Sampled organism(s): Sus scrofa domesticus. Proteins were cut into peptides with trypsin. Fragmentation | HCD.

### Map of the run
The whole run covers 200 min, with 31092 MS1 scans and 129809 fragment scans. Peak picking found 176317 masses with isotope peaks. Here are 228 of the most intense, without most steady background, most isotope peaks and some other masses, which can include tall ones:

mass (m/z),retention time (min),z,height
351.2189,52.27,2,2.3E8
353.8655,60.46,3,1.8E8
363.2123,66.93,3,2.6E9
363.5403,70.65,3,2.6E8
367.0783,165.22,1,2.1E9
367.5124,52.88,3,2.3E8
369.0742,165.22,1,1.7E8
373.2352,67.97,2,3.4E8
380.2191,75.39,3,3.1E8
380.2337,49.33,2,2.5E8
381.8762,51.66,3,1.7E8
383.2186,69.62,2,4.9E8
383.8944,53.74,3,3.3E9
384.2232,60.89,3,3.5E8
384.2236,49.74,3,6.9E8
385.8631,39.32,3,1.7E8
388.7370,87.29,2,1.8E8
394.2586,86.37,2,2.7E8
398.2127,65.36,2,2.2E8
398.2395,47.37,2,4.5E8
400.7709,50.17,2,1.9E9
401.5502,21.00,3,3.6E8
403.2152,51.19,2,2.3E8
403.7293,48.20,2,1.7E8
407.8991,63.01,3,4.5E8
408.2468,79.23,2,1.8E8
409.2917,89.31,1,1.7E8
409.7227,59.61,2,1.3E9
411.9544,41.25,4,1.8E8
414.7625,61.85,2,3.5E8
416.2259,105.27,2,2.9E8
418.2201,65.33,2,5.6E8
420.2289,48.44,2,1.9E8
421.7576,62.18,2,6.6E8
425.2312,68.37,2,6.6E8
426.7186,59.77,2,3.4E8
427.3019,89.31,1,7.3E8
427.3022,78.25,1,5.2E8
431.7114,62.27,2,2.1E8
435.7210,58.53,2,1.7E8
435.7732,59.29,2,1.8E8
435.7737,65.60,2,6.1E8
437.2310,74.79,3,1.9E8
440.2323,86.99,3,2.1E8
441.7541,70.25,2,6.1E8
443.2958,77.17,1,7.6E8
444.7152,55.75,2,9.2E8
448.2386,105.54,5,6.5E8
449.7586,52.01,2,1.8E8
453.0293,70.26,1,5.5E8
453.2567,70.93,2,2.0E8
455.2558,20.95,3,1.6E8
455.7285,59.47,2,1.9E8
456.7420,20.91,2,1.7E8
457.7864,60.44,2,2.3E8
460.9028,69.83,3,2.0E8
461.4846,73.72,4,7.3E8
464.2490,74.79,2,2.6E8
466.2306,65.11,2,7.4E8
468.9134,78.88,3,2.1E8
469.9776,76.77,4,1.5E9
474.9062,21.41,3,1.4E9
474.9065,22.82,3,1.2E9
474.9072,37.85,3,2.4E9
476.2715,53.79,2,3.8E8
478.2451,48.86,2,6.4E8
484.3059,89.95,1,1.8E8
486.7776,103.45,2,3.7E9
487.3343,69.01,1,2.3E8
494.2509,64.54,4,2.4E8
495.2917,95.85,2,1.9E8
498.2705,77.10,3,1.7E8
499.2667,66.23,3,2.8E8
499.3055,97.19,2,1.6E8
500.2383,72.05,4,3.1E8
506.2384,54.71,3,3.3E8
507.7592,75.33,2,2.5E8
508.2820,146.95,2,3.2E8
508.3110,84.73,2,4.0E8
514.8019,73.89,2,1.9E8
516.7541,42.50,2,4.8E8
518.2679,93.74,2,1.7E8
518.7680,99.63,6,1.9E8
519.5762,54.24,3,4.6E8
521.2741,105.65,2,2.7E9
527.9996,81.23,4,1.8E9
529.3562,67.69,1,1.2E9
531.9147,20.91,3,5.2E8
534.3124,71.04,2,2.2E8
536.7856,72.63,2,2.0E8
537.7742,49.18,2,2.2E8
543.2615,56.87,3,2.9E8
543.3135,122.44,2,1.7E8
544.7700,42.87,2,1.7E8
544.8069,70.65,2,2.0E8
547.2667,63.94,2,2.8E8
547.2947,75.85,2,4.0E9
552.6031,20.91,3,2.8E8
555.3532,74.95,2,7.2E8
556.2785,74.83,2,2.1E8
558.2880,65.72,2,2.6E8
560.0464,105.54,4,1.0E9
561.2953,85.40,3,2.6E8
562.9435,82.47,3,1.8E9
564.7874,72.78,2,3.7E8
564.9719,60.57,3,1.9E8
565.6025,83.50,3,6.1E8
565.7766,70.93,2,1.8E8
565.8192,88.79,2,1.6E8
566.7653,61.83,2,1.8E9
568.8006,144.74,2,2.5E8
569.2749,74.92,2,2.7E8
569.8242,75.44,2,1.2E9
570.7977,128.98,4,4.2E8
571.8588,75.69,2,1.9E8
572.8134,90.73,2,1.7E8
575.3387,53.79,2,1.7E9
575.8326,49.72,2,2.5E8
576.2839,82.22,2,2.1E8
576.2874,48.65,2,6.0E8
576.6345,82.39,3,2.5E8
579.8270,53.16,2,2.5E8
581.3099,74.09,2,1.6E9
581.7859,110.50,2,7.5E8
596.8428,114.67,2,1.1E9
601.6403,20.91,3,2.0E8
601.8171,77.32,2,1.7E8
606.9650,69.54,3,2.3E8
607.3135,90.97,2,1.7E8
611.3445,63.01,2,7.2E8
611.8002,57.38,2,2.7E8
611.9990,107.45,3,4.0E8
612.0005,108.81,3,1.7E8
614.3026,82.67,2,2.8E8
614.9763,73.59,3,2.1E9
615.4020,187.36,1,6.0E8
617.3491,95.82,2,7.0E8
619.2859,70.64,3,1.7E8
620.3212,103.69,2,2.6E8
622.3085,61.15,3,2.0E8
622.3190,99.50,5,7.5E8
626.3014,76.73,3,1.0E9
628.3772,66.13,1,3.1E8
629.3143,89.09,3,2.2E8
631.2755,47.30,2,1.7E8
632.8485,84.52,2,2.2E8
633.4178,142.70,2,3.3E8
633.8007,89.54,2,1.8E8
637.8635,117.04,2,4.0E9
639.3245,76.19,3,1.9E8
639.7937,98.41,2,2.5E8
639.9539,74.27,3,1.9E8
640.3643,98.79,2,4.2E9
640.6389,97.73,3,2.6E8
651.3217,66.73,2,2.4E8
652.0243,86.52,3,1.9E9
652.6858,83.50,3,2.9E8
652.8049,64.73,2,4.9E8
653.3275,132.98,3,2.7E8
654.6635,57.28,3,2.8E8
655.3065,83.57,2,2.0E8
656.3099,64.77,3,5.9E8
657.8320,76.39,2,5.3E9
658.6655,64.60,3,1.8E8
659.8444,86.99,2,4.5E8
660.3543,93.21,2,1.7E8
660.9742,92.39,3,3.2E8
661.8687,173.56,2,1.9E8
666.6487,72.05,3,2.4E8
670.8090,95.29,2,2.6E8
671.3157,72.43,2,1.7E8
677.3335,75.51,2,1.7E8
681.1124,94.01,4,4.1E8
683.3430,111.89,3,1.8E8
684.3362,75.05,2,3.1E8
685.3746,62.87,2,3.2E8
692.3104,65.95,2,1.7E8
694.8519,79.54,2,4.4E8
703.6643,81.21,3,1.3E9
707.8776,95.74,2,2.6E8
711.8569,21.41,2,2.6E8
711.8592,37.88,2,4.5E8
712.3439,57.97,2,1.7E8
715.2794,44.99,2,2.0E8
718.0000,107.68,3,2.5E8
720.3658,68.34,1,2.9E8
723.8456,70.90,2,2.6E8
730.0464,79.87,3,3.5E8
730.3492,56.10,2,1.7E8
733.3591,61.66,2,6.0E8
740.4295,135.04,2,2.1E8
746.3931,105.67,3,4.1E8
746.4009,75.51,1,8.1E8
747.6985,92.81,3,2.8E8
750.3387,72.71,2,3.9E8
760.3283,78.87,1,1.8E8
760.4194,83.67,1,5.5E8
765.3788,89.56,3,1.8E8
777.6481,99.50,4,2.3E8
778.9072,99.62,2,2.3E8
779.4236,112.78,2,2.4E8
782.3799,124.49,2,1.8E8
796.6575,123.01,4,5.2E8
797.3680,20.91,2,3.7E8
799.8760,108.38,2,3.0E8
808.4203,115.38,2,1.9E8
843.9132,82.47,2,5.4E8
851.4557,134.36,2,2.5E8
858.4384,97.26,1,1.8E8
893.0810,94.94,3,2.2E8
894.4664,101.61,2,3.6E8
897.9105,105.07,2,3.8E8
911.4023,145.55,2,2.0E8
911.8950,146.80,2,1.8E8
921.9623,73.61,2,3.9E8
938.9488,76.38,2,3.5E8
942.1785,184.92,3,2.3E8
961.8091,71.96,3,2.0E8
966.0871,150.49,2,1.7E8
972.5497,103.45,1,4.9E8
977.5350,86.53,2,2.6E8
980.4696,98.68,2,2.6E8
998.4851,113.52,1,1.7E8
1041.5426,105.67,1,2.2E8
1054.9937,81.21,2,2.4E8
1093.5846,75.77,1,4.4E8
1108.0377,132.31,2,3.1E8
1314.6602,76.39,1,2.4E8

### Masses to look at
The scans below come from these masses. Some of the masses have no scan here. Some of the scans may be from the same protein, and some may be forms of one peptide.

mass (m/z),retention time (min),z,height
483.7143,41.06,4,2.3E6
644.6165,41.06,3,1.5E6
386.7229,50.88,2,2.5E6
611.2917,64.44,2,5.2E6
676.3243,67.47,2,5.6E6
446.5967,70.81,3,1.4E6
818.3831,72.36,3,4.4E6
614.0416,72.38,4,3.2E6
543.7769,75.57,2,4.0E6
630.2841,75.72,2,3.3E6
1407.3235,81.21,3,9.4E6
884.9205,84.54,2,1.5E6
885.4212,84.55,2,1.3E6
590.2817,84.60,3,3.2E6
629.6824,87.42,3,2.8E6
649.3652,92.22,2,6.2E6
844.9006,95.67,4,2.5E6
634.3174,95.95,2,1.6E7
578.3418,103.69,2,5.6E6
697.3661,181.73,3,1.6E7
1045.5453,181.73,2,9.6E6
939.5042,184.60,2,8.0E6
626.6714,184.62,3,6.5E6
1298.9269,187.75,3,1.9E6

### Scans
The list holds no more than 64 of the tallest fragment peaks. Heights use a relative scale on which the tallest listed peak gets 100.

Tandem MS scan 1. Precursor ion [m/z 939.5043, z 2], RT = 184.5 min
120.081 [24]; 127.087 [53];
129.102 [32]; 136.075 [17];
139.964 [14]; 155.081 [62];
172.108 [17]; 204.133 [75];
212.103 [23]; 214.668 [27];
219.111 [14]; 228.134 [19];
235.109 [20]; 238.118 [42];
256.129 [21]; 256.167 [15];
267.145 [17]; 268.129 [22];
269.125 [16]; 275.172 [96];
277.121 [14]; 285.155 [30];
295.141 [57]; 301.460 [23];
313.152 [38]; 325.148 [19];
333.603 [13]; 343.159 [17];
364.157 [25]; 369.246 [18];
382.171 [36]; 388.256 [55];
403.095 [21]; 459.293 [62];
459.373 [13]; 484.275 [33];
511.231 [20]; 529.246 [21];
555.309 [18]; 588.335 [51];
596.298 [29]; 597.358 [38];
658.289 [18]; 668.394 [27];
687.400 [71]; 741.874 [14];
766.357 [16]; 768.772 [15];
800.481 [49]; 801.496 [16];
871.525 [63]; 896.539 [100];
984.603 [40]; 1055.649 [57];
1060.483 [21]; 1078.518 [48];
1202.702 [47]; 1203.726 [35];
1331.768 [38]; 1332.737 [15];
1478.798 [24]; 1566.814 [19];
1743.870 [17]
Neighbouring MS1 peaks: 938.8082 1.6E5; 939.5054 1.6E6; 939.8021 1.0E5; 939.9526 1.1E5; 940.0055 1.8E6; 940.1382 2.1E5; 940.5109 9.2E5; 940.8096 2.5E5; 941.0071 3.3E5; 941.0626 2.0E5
Sequence: GPGTSFEFALAIVEALAGK 99%
Matched peaks: 120.08 (immonium F) | 127.09 (a2) | 129.10 (y1-H2O) | 155.08 (b2) | 204.13 (y2) | 212.10 (b3) | 219.11 (internal-FA) | 235.11 (internal-SF) | 238.12 (internal-PGT-H2O) | 256.13 (internal-PGT) | 256.17 (internal-ALA) | 275.17 (y3) | 277.12 (internal-FE) | 285.16 (a4) | 295.14 (b4-H2O) | 313.15 (b4) | 343.16 (internal-PGTS) | 382.17 (b5-H2O) | 388.26 (y4) | 459.29 (y5) | 529.25 (b6-H2O) | 588.34 (y6) | 658.29 (b7-H2O) | 687.40 (y7) | 800.48 (y8) | 871.53 (y9) | 984.60 (y10) | 1055.65 (y11) | 1078.52 (b11) | 1202.70 (y12) | 1331.77 (y13)

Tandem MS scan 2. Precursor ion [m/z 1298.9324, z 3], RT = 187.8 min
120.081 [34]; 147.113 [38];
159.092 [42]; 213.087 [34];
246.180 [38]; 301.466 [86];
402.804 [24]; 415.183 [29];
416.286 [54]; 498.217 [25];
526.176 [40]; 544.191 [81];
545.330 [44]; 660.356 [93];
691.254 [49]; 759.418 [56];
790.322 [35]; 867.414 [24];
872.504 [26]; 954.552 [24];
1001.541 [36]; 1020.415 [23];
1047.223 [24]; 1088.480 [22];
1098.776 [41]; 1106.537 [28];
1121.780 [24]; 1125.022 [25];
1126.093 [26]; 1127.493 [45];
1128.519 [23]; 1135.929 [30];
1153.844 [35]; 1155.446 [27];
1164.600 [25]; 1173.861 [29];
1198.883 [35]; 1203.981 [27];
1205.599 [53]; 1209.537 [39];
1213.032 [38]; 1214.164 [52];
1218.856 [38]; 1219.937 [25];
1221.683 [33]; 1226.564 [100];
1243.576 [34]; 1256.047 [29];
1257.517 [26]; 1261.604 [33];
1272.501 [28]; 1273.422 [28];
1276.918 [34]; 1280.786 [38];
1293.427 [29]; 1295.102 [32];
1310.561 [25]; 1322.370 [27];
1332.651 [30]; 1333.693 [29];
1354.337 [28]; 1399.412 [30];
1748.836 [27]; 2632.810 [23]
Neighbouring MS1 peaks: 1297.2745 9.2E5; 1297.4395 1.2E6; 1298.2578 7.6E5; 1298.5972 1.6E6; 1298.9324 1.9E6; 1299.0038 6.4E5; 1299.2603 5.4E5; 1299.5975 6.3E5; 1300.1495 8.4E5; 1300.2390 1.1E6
Sequence: DPFPLDGDGNVVPDESDFVETWEAMEELVDEGLVK at M+2 90%
Matched peaks: 120.08 (immonium F) | 147.11 (y1) | 159.09 (immonium W) | 213.09 (b2) | 246.18 (y2) | 415.18 (internal-DEGL) | 416.29 (y4) | 498.22 (internal-PLDGD) | 544.19 (internal-PDESD) | 545.33 (y5) | 660.36 (y6) | 691.25 (internal-PDESDF) | 759.42 (y7) | 872.50 (y8) | 1001.54 (y9) | 1127.49 (b11) | 1209.54 (b12-NH3) | 1226.56 (b12) | 1332.65 (y12) | 1748.84 (y15)

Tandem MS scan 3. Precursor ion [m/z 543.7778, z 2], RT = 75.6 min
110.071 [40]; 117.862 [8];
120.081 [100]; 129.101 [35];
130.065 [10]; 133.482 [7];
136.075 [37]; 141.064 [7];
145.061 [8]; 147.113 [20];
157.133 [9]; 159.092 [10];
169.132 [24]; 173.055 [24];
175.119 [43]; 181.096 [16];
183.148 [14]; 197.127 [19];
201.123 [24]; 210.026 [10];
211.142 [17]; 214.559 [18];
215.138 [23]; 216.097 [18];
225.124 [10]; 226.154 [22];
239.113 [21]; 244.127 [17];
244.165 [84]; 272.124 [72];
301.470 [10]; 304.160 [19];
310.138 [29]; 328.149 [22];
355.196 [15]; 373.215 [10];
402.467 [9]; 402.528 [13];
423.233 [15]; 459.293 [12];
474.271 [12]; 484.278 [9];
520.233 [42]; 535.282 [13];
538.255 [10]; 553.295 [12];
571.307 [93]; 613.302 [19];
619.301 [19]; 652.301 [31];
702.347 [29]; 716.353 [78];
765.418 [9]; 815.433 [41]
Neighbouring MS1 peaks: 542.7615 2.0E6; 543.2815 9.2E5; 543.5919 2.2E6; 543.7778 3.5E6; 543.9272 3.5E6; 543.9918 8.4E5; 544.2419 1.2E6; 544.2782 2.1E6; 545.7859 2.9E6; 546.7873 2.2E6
Sequence: DGVLMPTEPK 99%
Matched peaks: 129.10 (y1-H2O) | 145.06 (a2) | 147.11 (y1) | 173.06 (b2) | 226.15 (y2-H2O) | 244.13 (a3) | 244.17 (y2) | 272.12 (b3) | 310.14 (internal-PTE-H2O) | 328.15 (internal-PTE) | 355.20 (y3-H2O) | 553.30 (y5-H2O) | 571.31 (y5) | 613.30 (b6) | 702.35 (y6) | 815.43 (y7)

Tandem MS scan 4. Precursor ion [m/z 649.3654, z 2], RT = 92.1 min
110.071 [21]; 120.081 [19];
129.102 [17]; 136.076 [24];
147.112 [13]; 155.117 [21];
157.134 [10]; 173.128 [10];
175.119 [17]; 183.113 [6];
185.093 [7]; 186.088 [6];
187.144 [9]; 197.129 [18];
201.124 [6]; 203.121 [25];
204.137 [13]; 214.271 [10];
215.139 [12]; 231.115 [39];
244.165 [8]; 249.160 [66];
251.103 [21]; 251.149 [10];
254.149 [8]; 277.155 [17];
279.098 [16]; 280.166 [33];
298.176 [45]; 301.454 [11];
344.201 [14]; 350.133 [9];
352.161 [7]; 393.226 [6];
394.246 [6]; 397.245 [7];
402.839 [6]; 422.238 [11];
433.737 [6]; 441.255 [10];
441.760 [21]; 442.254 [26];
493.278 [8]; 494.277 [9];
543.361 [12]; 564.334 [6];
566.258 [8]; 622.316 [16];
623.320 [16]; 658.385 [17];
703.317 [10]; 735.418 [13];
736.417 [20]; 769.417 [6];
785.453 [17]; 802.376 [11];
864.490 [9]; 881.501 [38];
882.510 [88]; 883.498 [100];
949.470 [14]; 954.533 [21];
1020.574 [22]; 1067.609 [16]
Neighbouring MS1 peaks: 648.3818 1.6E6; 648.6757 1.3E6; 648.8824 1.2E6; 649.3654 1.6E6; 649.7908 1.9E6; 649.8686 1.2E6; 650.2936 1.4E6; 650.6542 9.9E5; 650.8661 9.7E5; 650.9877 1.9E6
Sequence: VMLAPQDVVVAR 99%
Matched peaks: 175.12 (y1) | 203.12 (a2) | 231.12 (b2) | 344.20 (b3) | 433.74 (y8-NH3++) | 442.25 (y8++) | 494.28 (b5-H2O) | 543.36 (y5) | 623.32 (b6-NH3) | 658.39 (y6) | 769.42 (y7-NH3) | 883.50 (y8) | 954.53 (y9) | 1067.61 (y10)

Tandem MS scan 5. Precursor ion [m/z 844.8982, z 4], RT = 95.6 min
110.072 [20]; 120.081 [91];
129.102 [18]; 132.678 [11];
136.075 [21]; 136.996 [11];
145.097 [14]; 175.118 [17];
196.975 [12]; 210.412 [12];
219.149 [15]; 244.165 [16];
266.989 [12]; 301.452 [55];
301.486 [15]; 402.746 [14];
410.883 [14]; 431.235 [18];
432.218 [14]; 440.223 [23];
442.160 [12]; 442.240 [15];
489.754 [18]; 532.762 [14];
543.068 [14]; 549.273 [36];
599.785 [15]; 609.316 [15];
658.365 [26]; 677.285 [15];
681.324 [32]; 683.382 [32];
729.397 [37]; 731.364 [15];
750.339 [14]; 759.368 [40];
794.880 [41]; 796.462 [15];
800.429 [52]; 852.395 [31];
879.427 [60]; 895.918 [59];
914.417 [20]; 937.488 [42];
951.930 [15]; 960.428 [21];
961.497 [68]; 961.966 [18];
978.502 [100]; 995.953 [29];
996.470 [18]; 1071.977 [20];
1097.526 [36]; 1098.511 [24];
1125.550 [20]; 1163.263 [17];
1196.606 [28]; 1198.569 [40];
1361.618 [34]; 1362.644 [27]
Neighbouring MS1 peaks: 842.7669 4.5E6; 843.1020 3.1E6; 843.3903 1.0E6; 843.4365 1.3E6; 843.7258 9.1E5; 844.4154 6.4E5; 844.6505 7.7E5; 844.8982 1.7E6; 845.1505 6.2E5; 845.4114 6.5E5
Sequence: VSQQGHELVFASTAESDAGVYTC(cam)HAANLAGQR at M+2 99%
Matched peaks: 110.07 (immonium H) | 120.08 (immonium F) | 136.08 (immonium Y) | 175.12 (y1) | 431.24 (y4) | 440.22 (b8++) | 489.75 (b9++) | 549.27 (y10++) | 599.79 (y11++) | 658.37 (y6) | 681.32 (y12++) | 729.40 (y7) | 759.37 (y14++) | 794.88 (y15++) | 800.43 (y8) | 852.40 (y16++) | 879.43 (b8) | 895.92 (y17++) | 937.49 (y9) | 951.93 (y18-NH3++) | 960.43 (y18++) | 978.50 (b9) | 995.95 (y19++) | 1097.53 (y10) | 1125.55 (b10) | 1196.61 (b11) | 1198.57 (y11) | 1361.62 (y12)

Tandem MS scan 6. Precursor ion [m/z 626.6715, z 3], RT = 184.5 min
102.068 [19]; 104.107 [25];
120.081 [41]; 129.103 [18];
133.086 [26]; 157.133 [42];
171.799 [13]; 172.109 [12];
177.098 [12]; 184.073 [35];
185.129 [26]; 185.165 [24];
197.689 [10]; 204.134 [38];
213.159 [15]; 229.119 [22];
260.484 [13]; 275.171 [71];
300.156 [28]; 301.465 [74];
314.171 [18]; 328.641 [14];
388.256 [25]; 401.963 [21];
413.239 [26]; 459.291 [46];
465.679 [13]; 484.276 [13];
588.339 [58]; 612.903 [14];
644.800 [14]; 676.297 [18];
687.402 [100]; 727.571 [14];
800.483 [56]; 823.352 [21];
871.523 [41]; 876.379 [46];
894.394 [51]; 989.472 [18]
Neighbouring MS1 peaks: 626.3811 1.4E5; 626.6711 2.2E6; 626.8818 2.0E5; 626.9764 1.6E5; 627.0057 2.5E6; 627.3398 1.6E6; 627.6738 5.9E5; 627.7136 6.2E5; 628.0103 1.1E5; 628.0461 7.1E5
The same neutral mass as scan 1, at another charge and at about the same time. Recurring here: scan 1's y2, y3, y4, y5, y6, y7, y8 and y9.
Sequence: GPGTSFEFALAIVEALAGK 99%
Matched peaks: 120.08 (immonium F) | 129.10 (y1-H2O) | 157.13 (internal-AL-CO) | 185.13 (internal-AL) | 185.17 (internal-IV-CO) | 204.13 (y2) | 213.16 (internal-IV) | 229.12 (internal-VE) | 275.17 (y3) | 300.16 (internal-VEA) | 314.17 (internal-EAL) | 388.26 (y4) | 413.24 (internal-AIVE) | 459.29 (y5) | 588.34 (y6) | 676.30 (b7) | 687.40 (y7) | 800.48 (y8) | 823.35 (b8) | 871.52 (y9) | 876.38 (b9-H2O) | 894.39 (b9) | 989.47 (b10-H2O)

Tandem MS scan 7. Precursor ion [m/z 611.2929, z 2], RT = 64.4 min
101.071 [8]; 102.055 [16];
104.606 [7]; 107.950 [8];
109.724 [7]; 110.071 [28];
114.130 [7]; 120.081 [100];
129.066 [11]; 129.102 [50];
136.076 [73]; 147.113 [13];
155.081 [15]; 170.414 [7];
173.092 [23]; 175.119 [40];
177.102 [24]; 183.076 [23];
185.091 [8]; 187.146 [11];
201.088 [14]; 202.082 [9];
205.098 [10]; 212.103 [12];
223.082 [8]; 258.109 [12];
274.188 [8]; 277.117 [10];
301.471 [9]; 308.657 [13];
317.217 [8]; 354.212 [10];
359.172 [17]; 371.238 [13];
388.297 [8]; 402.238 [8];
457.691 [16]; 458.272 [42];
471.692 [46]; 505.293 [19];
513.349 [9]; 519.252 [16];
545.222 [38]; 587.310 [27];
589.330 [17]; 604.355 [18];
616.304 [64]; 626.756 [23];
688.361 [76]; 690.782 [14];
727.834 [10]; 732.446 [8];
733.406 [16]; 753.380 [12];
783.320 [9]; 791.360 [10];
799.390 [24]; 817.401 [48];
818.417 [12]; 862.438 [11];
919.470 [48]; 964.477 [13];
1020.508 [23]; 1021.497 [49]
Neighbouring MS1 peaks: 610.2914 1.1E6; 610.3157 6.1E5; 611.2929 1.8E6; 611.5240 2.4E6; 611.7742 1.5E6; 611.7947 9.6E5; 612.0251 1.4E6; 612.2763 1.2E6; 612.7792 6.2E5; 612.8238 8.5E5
Sequence: EAGFETESPVR 99%
Matched peaks: 102.06 (a1) | 120.08 (immonium F) | 173.09 (a2) | 175.12 (y1) | 183.08 (b2-H2O) | 201.09 (b2) | 258.11 (b3) | 274.19 (y2) | 354.21 (y3-NH3) | 371.24 (y3) | 458.27 (y4) | 587.31 (y5) | 688.36 (y6) | 799.39 (y7-H2O) | 817.40 (y7) | 964.48 (y8) | 1021.50 (y9)

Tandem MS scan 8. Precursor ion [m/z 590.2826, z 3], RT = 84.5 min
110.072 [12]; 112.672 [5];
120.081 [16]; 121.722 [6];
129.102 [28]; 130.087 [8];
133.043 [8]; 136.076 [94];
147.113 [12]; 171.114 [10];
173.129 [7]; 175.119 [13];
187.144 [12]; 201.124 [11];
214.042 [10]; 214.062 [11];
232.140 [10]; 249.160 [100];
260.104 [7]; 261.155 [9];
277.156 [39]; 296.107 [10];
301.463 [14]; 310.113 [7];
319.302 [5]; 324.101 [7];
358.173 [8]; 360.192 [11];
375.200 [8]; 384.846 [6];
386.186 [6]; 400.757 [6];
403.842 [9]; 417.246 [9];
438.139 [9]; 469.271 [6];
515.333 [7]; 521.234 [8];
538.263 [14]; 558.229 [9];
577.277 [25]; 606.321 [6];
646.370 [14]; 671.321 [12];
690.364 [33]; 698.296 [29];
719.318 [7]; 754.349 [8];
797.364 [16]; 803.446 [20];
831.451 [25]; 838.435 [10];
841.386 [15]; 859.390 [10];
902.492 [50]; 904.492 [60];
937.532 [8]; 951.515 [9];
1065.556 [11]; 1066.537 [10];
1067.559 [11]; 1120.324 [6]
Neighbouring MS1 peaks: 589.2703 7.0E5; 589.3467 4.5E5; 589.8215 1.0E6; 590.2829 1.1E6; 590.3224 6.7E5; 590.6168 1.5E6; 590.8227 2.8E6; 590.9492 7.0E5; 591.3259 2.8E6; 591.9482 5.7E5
Sequence: FTHGDITSLVC(cam)YNNK 99%
Matched peaks: 110.07 (immonium H) | 120.08 (immonium F) | 129.10 (y1-H2O) | 130.09 (y1-NH3) | 133.04 (immonium C(cam)) | 136.08 (immonium Y) | 147.11 (y1) | 261.16 (y2) | 310.11 (internal-HGD) | 358.17 (y3-NH3) | 375.20 (y3) | 386.19 (b3) | 521.23 (y4-NH3) | 538.26 (y4) | 558.23 (b5) | 671.32 (b6) | 698.30 (y5) | 754.35 (b7-H2O) | 797.36 (y6) | 841.39 (b8-H2O) | 859.39 (b8)
Probable second peptide in the scan: IYAGQMAVLGR, charge 2, m/z 589.82; its peaks: 175.12 (y1) | 232.14 (y2) | 277.16 (b2) | 515.33 (y5) | 646.37 (y6) | 831.45 (y8) | 902.49 (y9) | 1065.56 (y10)

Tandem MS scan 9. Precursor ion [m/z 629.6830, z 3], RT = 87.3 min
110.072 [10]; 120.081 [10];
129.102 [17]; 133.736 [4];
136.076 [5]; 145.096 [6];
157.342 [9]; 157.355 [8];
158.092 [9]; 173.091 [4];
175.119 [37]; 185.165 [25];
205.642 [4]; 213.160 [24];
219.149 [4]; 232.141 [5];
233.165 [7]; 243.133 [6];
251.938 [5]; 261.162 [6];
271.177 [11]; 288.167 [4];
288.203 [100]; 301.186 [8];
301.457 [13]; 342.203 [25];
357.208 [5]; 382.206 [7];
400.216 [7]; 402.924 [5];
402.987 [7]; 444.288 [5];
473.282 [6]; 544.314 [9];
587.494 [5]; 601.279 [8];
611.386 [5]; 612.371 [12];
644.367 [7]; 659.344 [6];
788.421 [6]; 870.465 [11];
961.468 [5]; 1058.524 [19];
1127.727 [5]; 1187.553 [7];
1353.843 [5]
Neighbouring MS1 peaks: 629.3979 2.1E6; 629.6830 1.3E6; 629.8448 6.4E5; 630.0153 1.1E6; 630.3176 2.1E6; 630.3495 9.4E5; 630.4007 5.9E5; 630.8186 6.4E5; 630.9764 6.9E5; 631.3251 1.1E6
Sequence: VIVFIKEPSSQDALQGR 99%
Matched peaks: 120.08 (immonium F) | 158.09 (y1-NH3) | 175.12 (y1) | 185.17 (a2) | 213.16 (b2) | 232.14 (y2) | 473.28 (y4) | 544.31 (y5) | 659.34 (y6) | 788.42 (y14++) | 961.47 (y9) | 1058.52 (y10) | 1187.55 (y11)

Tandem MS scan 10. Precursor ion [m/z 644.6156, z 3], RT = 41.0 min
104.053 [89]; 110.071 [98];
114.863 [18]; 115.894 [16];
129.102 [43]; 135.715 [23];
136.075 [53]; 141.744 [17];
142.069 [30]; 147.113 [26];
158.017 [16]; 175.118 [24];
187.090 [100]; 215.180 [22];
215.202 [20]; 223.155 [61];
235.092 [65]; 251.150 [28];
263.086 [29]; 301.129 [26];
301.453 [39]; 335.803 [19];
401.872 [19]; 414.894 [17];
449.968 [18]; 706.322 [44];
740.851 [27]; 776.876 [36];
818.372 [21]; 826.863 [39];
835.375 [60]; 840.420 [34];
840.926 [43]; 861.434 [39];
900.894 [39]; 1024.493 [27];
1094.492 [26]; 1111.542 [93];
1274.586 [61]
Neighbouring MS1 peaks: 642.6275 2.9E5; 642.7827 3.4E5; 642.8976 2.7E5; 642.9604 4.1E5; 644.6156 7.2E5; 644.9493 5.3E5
Sequence: MMNGSHYSYSENRVEK 99%
Matched peaks: 104.05 (immonium M) | 110.07 (immonium H) | 129.10 (y1-H2O) | 136.08 (immonium Y) | 147.11 (y1) | 235.09 (a2) | 263.09 (b2) | 301.13 (internal-HY) | 706.32 (y11++) | 740.85 (y12-H2O++) | 826.86 (y14-NH3++) | 835.38 (y14++) | 861.43 (y7) | 900.89 (y15++) | 1024.49 (y8) | 1094.49 (y9-NH3) | 1111.54 (y9) | 1274.59 (y10)

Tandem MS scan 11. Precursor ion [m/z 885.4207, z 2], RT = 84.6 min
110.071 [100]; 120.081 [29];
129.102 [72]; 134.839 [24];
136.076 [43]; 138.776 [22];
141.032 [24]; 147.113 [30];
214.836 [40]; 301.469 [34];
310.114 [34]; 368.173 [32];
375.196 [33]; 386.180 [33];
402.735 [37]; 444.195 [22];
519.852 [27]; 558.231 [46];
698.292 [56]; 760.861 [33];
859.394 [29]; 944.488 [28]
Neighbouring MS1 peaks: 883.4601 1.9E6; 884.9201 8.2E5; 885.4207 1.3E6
Sequence: FTHGDITSLVC(cam)YNNK at M+1 99%
Matched peaks: 110.07 (immonium H) | 120.08 (immonium F) | 129.10 (y1-H2O) | 136.08 (immonium Y) | 147.11 (y1) | 310.11 (internal-HGD) | 368.17 (b3-H2O) | 375.20 (y3) | 386.18 (b3) | 558.23 (b5) | 698.29 (y5) | 760.86 (y13++) | 859.39 (b8)

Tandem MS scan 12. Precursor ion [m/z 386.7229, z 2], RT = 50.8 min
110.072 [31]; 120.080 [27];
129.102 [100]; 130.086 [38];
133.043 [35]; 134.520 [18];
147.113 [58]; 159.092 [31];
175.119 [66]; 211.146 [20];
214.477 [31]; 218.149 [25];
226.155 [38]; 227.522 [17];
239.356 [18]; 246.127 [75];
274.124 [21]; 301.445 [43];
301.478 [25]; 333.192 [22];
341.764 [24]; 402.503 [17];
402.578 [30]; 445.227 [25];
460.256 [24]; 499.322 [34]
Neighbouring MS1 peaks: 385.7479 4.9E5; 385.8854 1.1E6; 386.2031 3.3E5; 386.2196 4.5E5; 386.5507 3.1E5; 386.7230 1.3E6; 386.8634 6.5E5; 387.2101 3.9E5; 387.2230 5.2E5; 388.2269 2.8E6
Sequence: unknown

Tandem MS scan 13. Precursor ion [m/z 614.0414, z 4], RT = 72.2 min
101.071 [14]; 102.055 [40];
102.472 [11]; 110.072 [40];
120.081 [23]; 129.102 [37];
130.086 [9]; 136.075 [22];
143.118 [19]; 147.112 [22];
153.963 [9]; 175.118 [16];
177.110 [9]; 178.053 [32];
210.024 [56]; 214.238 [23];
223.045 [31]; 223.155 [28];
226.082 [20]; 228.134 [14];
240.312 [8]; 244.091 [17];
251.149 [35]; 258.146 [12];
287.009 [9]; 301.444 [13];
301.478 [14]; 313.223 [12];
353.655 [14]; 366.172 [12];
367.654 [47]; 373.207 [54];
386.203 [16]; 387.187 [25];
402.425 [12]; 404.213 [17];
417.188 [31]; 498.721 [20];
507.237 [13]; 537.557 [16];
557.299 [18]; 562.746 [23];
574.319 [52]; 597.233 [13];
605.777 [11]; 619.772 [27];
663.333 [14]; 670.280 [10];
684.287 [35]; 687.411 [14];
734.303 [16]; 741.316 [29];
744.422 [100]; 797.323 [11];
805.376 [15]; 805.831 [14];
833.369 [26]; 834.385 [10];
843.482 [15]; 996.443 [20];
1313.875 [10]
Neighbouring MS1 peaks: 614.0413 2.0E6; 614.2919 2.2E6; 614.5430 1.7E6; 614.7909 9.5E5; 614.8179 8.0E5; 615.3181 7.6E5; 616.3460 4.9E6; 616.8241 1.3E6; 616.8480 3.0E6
Sequence: HIDC(cam)AHVYQNENEVGLGLQEK 99%
Matched peaks: 101.07 (immonium Q) | 102.06 (immonium E) | 110.07 (immonium H) | 129.10 (y1-H2O) | 130.09 (y1-NH3) | 136.08 (immonium Y) | 147.11 (y1) | 223.16 (a2) | 226.08 (internal-NE-H2O) | 228.13 (internal-GLG) | 244.09 (internal-NE) | 251.15 (b2) | 258.15 (y2-H2O) | 366.17 (b3) | 367.65 (b6++) | 386.20 (y3-H2O) | 387.19 (y3-NH3) | 404.21 (y3) | 417.19 (b7++) | 498.72 (b8++) | 537.56 (b13+++) | 557.30 (y5-NH3) | 562.75 (b9++) | 574.32 (y5) | 619.77 (b10++) | 684.29 (b11++) | 687.41 (y6) | 734.30 (b6) | 741.32 (b12++) | 744.42 (y7) | 797.32 (b13-NH3++) | 805.38 (a7) | 805.83 (b13++) | 833.37 (b7) | 843.48 (y8) | 996.44 (b8)

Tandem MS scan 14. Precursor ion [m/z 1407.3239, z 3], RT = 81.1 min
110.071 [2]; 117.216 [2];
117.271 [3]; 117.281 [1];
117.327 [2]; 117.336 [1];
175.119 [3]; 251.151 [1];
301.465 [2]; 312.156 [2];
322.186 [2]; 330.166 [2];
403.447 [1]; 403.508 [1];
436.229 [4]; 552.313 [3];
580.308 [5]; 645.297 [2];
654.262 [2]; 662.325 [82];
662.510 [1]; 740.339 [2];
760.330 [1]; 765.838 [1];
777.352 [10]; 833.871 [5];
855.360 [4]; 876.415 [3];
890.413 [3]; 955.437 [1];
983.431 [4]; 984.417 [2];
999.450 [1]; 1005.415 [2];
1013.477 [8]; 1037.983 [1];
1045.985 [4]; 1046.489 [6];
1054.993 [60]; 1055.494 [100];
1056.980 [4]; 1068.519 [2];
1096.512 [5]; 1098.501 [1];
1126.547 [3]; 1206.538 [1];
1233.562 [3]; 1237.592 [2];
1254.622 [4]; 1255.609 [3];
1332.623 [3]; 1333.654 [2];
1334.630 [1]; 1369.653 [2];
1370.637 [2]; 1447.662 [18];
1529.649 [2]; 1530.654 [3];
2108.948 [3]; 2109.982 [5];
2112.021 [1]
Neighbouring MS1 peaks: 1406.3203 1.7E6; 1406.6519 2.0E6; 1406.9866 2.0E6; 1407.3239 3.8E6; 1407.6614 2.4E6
Sequence: YNDISPLENHHC(cam)AVAFQILAQPDC(cam)NIFAN(deam)VSRDSFR 20%; YNDISPLENHHC(cam)AVAFQILAQPDC(cam)N(deam)IFANVSRDSFR 20%; IKPLQSPAEFSVYC(cam)DM(ox)SDGGGWTVIQRRSDGSENFNR 15%
Matched peaks (best match): 110.07 (immonium H) | 175.12 (y1) | 322.19 (y2) | 955.44 (y16-NH3++) | 999.45 (y17++) | 1046.49 (b9) | 1055.49 (b18++) | 2109.98 (b18)

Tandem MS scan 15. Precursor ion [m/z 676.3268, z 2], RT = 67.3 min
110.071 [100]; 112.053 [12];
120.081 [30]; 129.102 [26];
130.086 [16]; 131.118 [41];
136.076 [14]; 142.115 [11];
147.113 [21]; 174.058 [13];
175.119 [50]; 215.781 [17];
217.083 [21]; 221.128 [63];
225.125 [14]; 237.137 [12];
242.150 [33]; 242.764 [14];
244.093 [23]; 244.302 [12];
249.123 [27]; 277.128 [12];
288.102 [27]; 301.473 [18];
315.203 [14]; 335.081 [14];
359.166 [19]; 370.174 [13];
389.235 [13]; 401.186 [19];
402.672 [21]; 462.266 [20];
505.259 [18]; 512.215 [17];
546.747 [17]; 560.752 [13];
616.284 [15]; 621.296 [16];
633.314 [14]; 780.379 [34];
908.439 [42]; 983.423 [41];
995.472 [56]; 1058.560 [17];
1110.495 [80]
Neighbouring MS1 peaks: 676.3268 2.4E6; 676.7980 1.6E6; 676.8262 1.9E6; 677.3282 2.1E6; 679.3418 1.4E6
Sequence: LQDSGAFQC(cam)VAR 99%
Matched peaks: 120.08 (immonium F) | 175.12 (y1) | 225.13 (b2-NH3) | 242.15 (b2) | 505.26 (y4) | 546.75 (y10-H2O++) | 616.28 (y5-NH3) | 633.31 (y5) | 780.38 (y6) | 908.44 (y8) | 995.47 (y9) | 1110.50 (y10)

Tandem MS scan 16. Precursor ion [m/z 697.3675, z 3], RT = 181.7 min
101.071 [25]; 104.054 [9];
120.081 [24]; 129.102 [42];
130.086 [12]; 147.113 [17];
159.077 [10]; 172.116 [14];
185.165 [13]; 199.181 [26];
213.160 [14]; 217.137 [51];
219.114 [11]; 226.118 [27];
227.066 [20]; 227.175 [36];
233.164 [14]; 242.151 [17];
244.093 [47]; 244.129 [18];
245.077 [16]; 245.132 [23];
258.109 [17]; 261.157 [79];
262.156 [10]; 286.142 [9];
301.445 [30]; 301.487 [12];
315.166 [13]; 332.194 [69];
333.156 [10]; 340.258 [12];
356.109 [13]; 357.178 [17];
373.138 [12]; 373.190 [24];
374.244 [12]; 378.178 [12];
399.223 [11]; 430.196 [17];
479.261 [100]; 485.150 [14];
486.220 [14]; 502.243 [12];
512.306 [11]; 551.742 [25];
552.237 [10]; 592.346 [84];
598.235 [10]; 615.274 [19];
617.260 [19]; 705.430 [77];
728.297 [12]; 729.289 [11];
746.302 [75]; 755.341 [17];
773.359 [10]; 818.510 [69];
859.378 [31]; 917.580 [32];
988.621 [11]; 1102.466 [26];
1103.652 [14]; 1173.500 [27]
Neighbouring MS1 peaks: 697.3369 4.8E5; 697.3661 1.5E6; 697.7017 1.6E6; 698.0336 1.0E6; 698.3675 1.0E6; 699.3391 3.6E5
Sequence: MLQEDELQDAVLLLFANK 99%
Matched peaks: 101.07 (immonium Q) | 104.05 (immonium M) | 120.08 (immonium F) | 129.10 (y1-H2O) | 130.09 (y1-NH3) | 147.11 (y1) | 185.17 (internal-VL-CO) | 199.18 (internal-LL-CO) | 213.16 (internal-VL) | 217.14 (a2) | 219.11 (internal-FA) | 227.07 (internal-ED-H2O) | 227.18 (internal-LL) | 242.15 (internal-LQ) | 244.09 (internal-QD) | 244.13 (y2-NH3) | 245.08 (internal-ED) | 245.13 (b2) | 258.11 (internal-QE) | 261.16 (y2) | 286.14 (internal-DAV) | 315.17 (y3-NH3) | 332.19 (y3) | 333.16 (internal-FAN) | 340.26 (internal-LLL) | 357.18 (internal-LQD) | 373.14 (internal-QED) | 373.19 (b3) | 374.24 (internal-LLF) | 399.22 (internal-DAVL) | 479.26 (y4) | 486.22 (internal-LQED) | 592.35 (y5) | 617.26 (b5) | 705.43 (y6) | 728.30 (b6-H2O) | 746.30 (b6) | 818.51 (y7) | 859.38 (b7) | 917.58 (y8) | 988.62 (y9) | 1102.47 (b9) | 1103.65 (y10) | 1173.50 (b10)

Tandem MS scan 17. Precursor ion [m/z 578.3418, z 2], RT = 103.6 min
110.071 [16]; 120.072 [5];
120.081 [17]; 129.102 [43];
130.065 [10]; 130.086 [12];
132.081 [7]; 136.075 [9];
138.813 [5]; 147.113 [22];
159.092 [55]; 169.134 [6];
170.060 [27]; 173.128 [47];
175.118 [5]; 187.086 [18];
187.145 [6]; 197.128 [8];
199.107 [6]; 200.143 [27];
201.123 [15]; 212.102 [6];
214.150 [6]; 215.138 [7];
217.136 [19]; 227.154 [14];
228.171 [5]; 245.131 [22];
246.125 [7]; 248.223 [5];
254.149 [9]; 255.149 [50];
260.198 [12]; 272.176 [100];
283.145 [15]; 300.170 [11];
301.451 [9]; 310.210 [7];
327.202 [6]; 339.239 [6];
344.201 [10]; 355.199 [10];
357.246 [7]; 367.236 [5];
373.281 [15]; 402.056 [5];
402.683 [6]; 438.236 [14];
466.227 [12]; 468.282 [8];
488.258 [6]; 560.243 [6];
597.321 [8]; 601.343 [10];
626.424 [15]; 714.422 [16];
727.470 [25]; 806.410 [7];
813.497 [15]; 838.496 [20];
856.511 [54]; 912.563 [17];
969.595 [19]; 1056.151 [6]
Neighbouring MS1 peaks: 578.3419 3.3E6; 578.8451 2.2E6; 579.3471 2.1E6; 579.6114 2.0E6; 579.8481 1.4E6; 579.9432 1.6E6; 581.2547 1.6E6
Sequence: WIETGPVLLK 99%
Matched peaks: 129.10 (y1-H2O) | 130.09 (y1-NH3) | 147.11 (y1) | 159.09 (immonium W) | 254.15 (internal-GPV) | 260.20 (y2) | 272.18 (a2) | 300.17 (b2) | 310.21 (internal-PVL) | 355.20 (internal-TGPV) | 367.24 (internal-GPVL) | 373.28 (y3) | 626.42 (y6) | 727.47 (y7) | 838.50 (y8-H2O) | 856.51 (y8) | 969.60 (y9)
Probable second peptide in the scan: MLVVLLQANR, charge 2, m/z 578.85; its peaks: 175.12 (y1) | 245.13 (b2) | 344.20 (b3) | 488.26 (y4) | 601.34 (y5) | 714.42 (y6) | 813.50 (y7) | 912.56 (y8)

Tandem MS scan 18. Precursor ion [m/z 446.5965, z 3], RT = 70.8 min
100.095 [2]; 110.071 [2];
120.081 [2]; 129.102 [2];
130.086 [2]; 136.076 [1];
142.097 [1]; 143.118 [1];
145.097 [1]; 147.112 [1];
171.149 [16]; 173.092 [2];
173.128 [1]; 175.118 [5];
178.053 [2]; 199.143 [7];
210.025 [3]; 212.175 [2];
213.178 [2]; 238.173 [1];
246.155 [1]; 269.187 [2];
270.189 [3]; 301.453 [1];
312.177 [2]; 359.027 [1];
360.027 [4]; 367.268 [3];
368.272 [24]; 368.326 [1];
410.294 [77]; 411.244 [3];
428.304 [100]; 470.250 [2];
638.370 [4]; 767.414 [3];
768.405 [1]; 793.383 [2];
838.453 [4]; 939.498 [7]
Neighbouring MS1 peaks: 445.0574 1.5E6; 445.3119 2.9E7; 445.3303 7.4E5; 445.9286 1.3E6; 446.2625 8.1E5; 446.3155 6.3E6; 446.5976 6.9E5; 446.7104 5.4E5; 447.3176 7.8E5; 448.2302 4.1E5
Sequence: VVVVTAENIVHR at M+2 98%
Matched peaks: 110.07 (immonium H) | 171.15 (a2) | 175.12 (y1) | 199.14 (b2) | 312.18 (y2) | 411.24 (y3) | 470.25 (y8++) | 638.37 (y5) | 767.41 (y6) | 838.45 (y7) | 939.50 (y8)

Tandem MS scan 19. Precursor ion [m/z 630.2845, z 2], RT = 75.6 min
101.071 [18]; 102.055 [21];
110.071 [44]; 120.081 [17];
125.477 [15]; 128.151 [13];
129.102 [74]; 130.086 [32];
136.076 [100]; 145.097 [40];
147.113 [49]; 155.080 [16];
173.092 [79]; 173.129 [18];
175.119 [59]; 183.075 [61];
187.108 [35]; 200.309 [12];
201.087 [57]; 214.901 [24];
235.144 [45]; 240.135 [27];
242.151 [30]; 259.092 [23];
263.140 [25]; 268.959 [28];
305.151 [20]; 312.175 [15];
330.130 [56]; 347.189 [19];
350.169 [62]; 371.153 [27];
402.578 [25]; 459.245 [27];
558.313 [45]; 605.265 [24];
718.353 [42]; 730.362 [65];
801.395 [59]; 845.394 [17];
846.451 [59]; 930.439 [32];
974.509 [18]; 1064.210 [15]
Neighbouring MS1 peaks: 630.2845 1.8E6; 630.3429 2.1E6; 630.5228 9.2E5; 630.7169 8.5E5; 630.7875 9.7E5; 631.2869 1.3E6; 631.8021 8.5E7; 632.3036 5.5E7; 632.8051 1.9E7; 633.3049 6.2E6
Sequence: (ac)-SAEEAGDVFHR 99%
Matched peaks: 102.06 (a1) | 110.07 (immonium H) | 120.08 (immonium F) | 173.09 (a2) | 175.12 (y1) | 183.08 (b2-H2O) | 201.09 (b2) | 259.09 (internal-EE) | 312.18 (y2) | 330.13 (b3) | 459.25 (y3) | 558.31 (y4) | 730.36 (y6) | 801.40 (y7) | 930.44 (y8)

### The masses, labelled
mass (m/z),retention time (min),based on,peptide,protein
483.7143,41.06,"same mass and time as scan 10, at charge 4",MMNGSHYSYSENRVEK,PARK7
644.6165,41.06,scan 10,MMNGSHYSYSENRVEK,PARK7
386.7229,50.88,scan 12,unknown,-
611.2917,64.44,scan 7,EAGFETESPVR,ARF GTPase 3 (A0A8D1CVJ7)
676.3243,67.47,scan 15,LQDSGAFQC(cam)VAR,PTK7
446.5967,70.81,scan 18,VVVVTAENIVHR at M+2,CPPED1
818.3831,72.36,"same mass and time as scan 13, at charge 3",HIDC(cam)AHVYQNENEVGLGLQEK,AKR1B1
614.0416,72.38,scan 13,HIDC(cam)AHVYQNENEVGLGLQEK,AKR1B1
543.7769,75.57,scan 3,DGVLMPTEPK,Junctional adhesion molecule A (A0A8D1G4Q1)
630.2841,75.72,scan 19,(ac)-SAEEAGDVFHR,CPPED1
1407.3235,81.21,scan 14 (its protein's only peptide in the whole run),YNDISPLENHHC(cam)AVAFQILAQPDC(cam)NIFAN(deam)VSRDSFR (only a guess),"Phosphodiesterase (A0A8D0V4Z6), if the peptide is right (rests on one peptide)"
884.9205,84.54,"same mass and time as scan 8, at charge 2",FTHGDITSLVC(cam)YNNK,Junctional adhesion molecule A (A0A8D1G4Q1)
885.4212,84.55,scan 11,FTHGDITSLVC(cam)YNNK at M+1,Junctional adhesion molecule A (A0A8D1G4Q1)
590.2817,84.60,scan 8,FTHGDITSLVC(cam)YNNK,Junctional adhesion molecule A (A0A8D1G4Q1)
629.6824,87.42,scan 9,VIVFIKEPSSQDALQGR,PTK7
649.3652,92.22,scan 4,VMLAPQDVVVAR,PTK7
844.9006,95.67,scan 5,VSQQGHELVFASTAESDAGVYTC(cam)HAANLAGQR at M+2,PTK7
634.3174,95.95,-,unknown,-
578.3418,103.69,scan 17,WIETGPVLLK,PTK7
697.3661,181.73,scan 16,MLQEDELQDAVLLLFANK,a variant or close relative of ARF GTPase 3 (A0A8D1CVJ7)
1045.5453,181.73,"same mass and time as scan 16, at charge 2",MLQEDELQDAVLLLFANK,a variant or close relative of ARF GTPase 3 (A0A8D1CVJ7)
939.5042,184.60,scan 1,GPGTSFEFALAIVEALAGK,PARK7
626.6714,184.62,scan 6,GPGTSFEFALAIVEALAGK,PARK7
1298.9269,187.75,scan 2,DPFPLDGDGNVVPDESDFVETWEAMEELVDEGLVK at M+2,AKR1B1

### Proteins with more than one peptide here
- Scans 1, 6 and 10: 2 peptides of Parkinson disease protein 7 homolog (PARK7, Q0R678). These scans cover residues 133-148 and 157-175 of its 189 residues.
- Scans 2 and 13: 2 peptides of Aldo-keto reductase family 1 member B1 (AKR1B1, P80276). These scans cover residues 42-62 and 121-155 of its 316 residues.
- Scans 3, 8 and 11: 2 peptides of Junctional adhesion molecule A (A0A8D1G4Q1). These scans cover residues 63-77 and 168-177 of its 347 residues.
- Scans 4, 5, 9, 15 and 17: 5 peptides of Inactive tyrosine-protein kinase 7 (PTK7, F1RRN0). These scans cover residues 56-72, 118-129, 148-157, 252-263 and 394-425 of its 1095 residues.
- Scans 7 and 16: 2 peptides of ARF GTPase 3 (A0A8D1CVJ7) or of its close relatives.
- Scans 18 and 19: 2 peptides of Serine/threonine-protein phosphatase CPPED1 (CPPED1, A0A5G2QI52). These scans cover residues 2-12 and 279-290 of its 313 residues.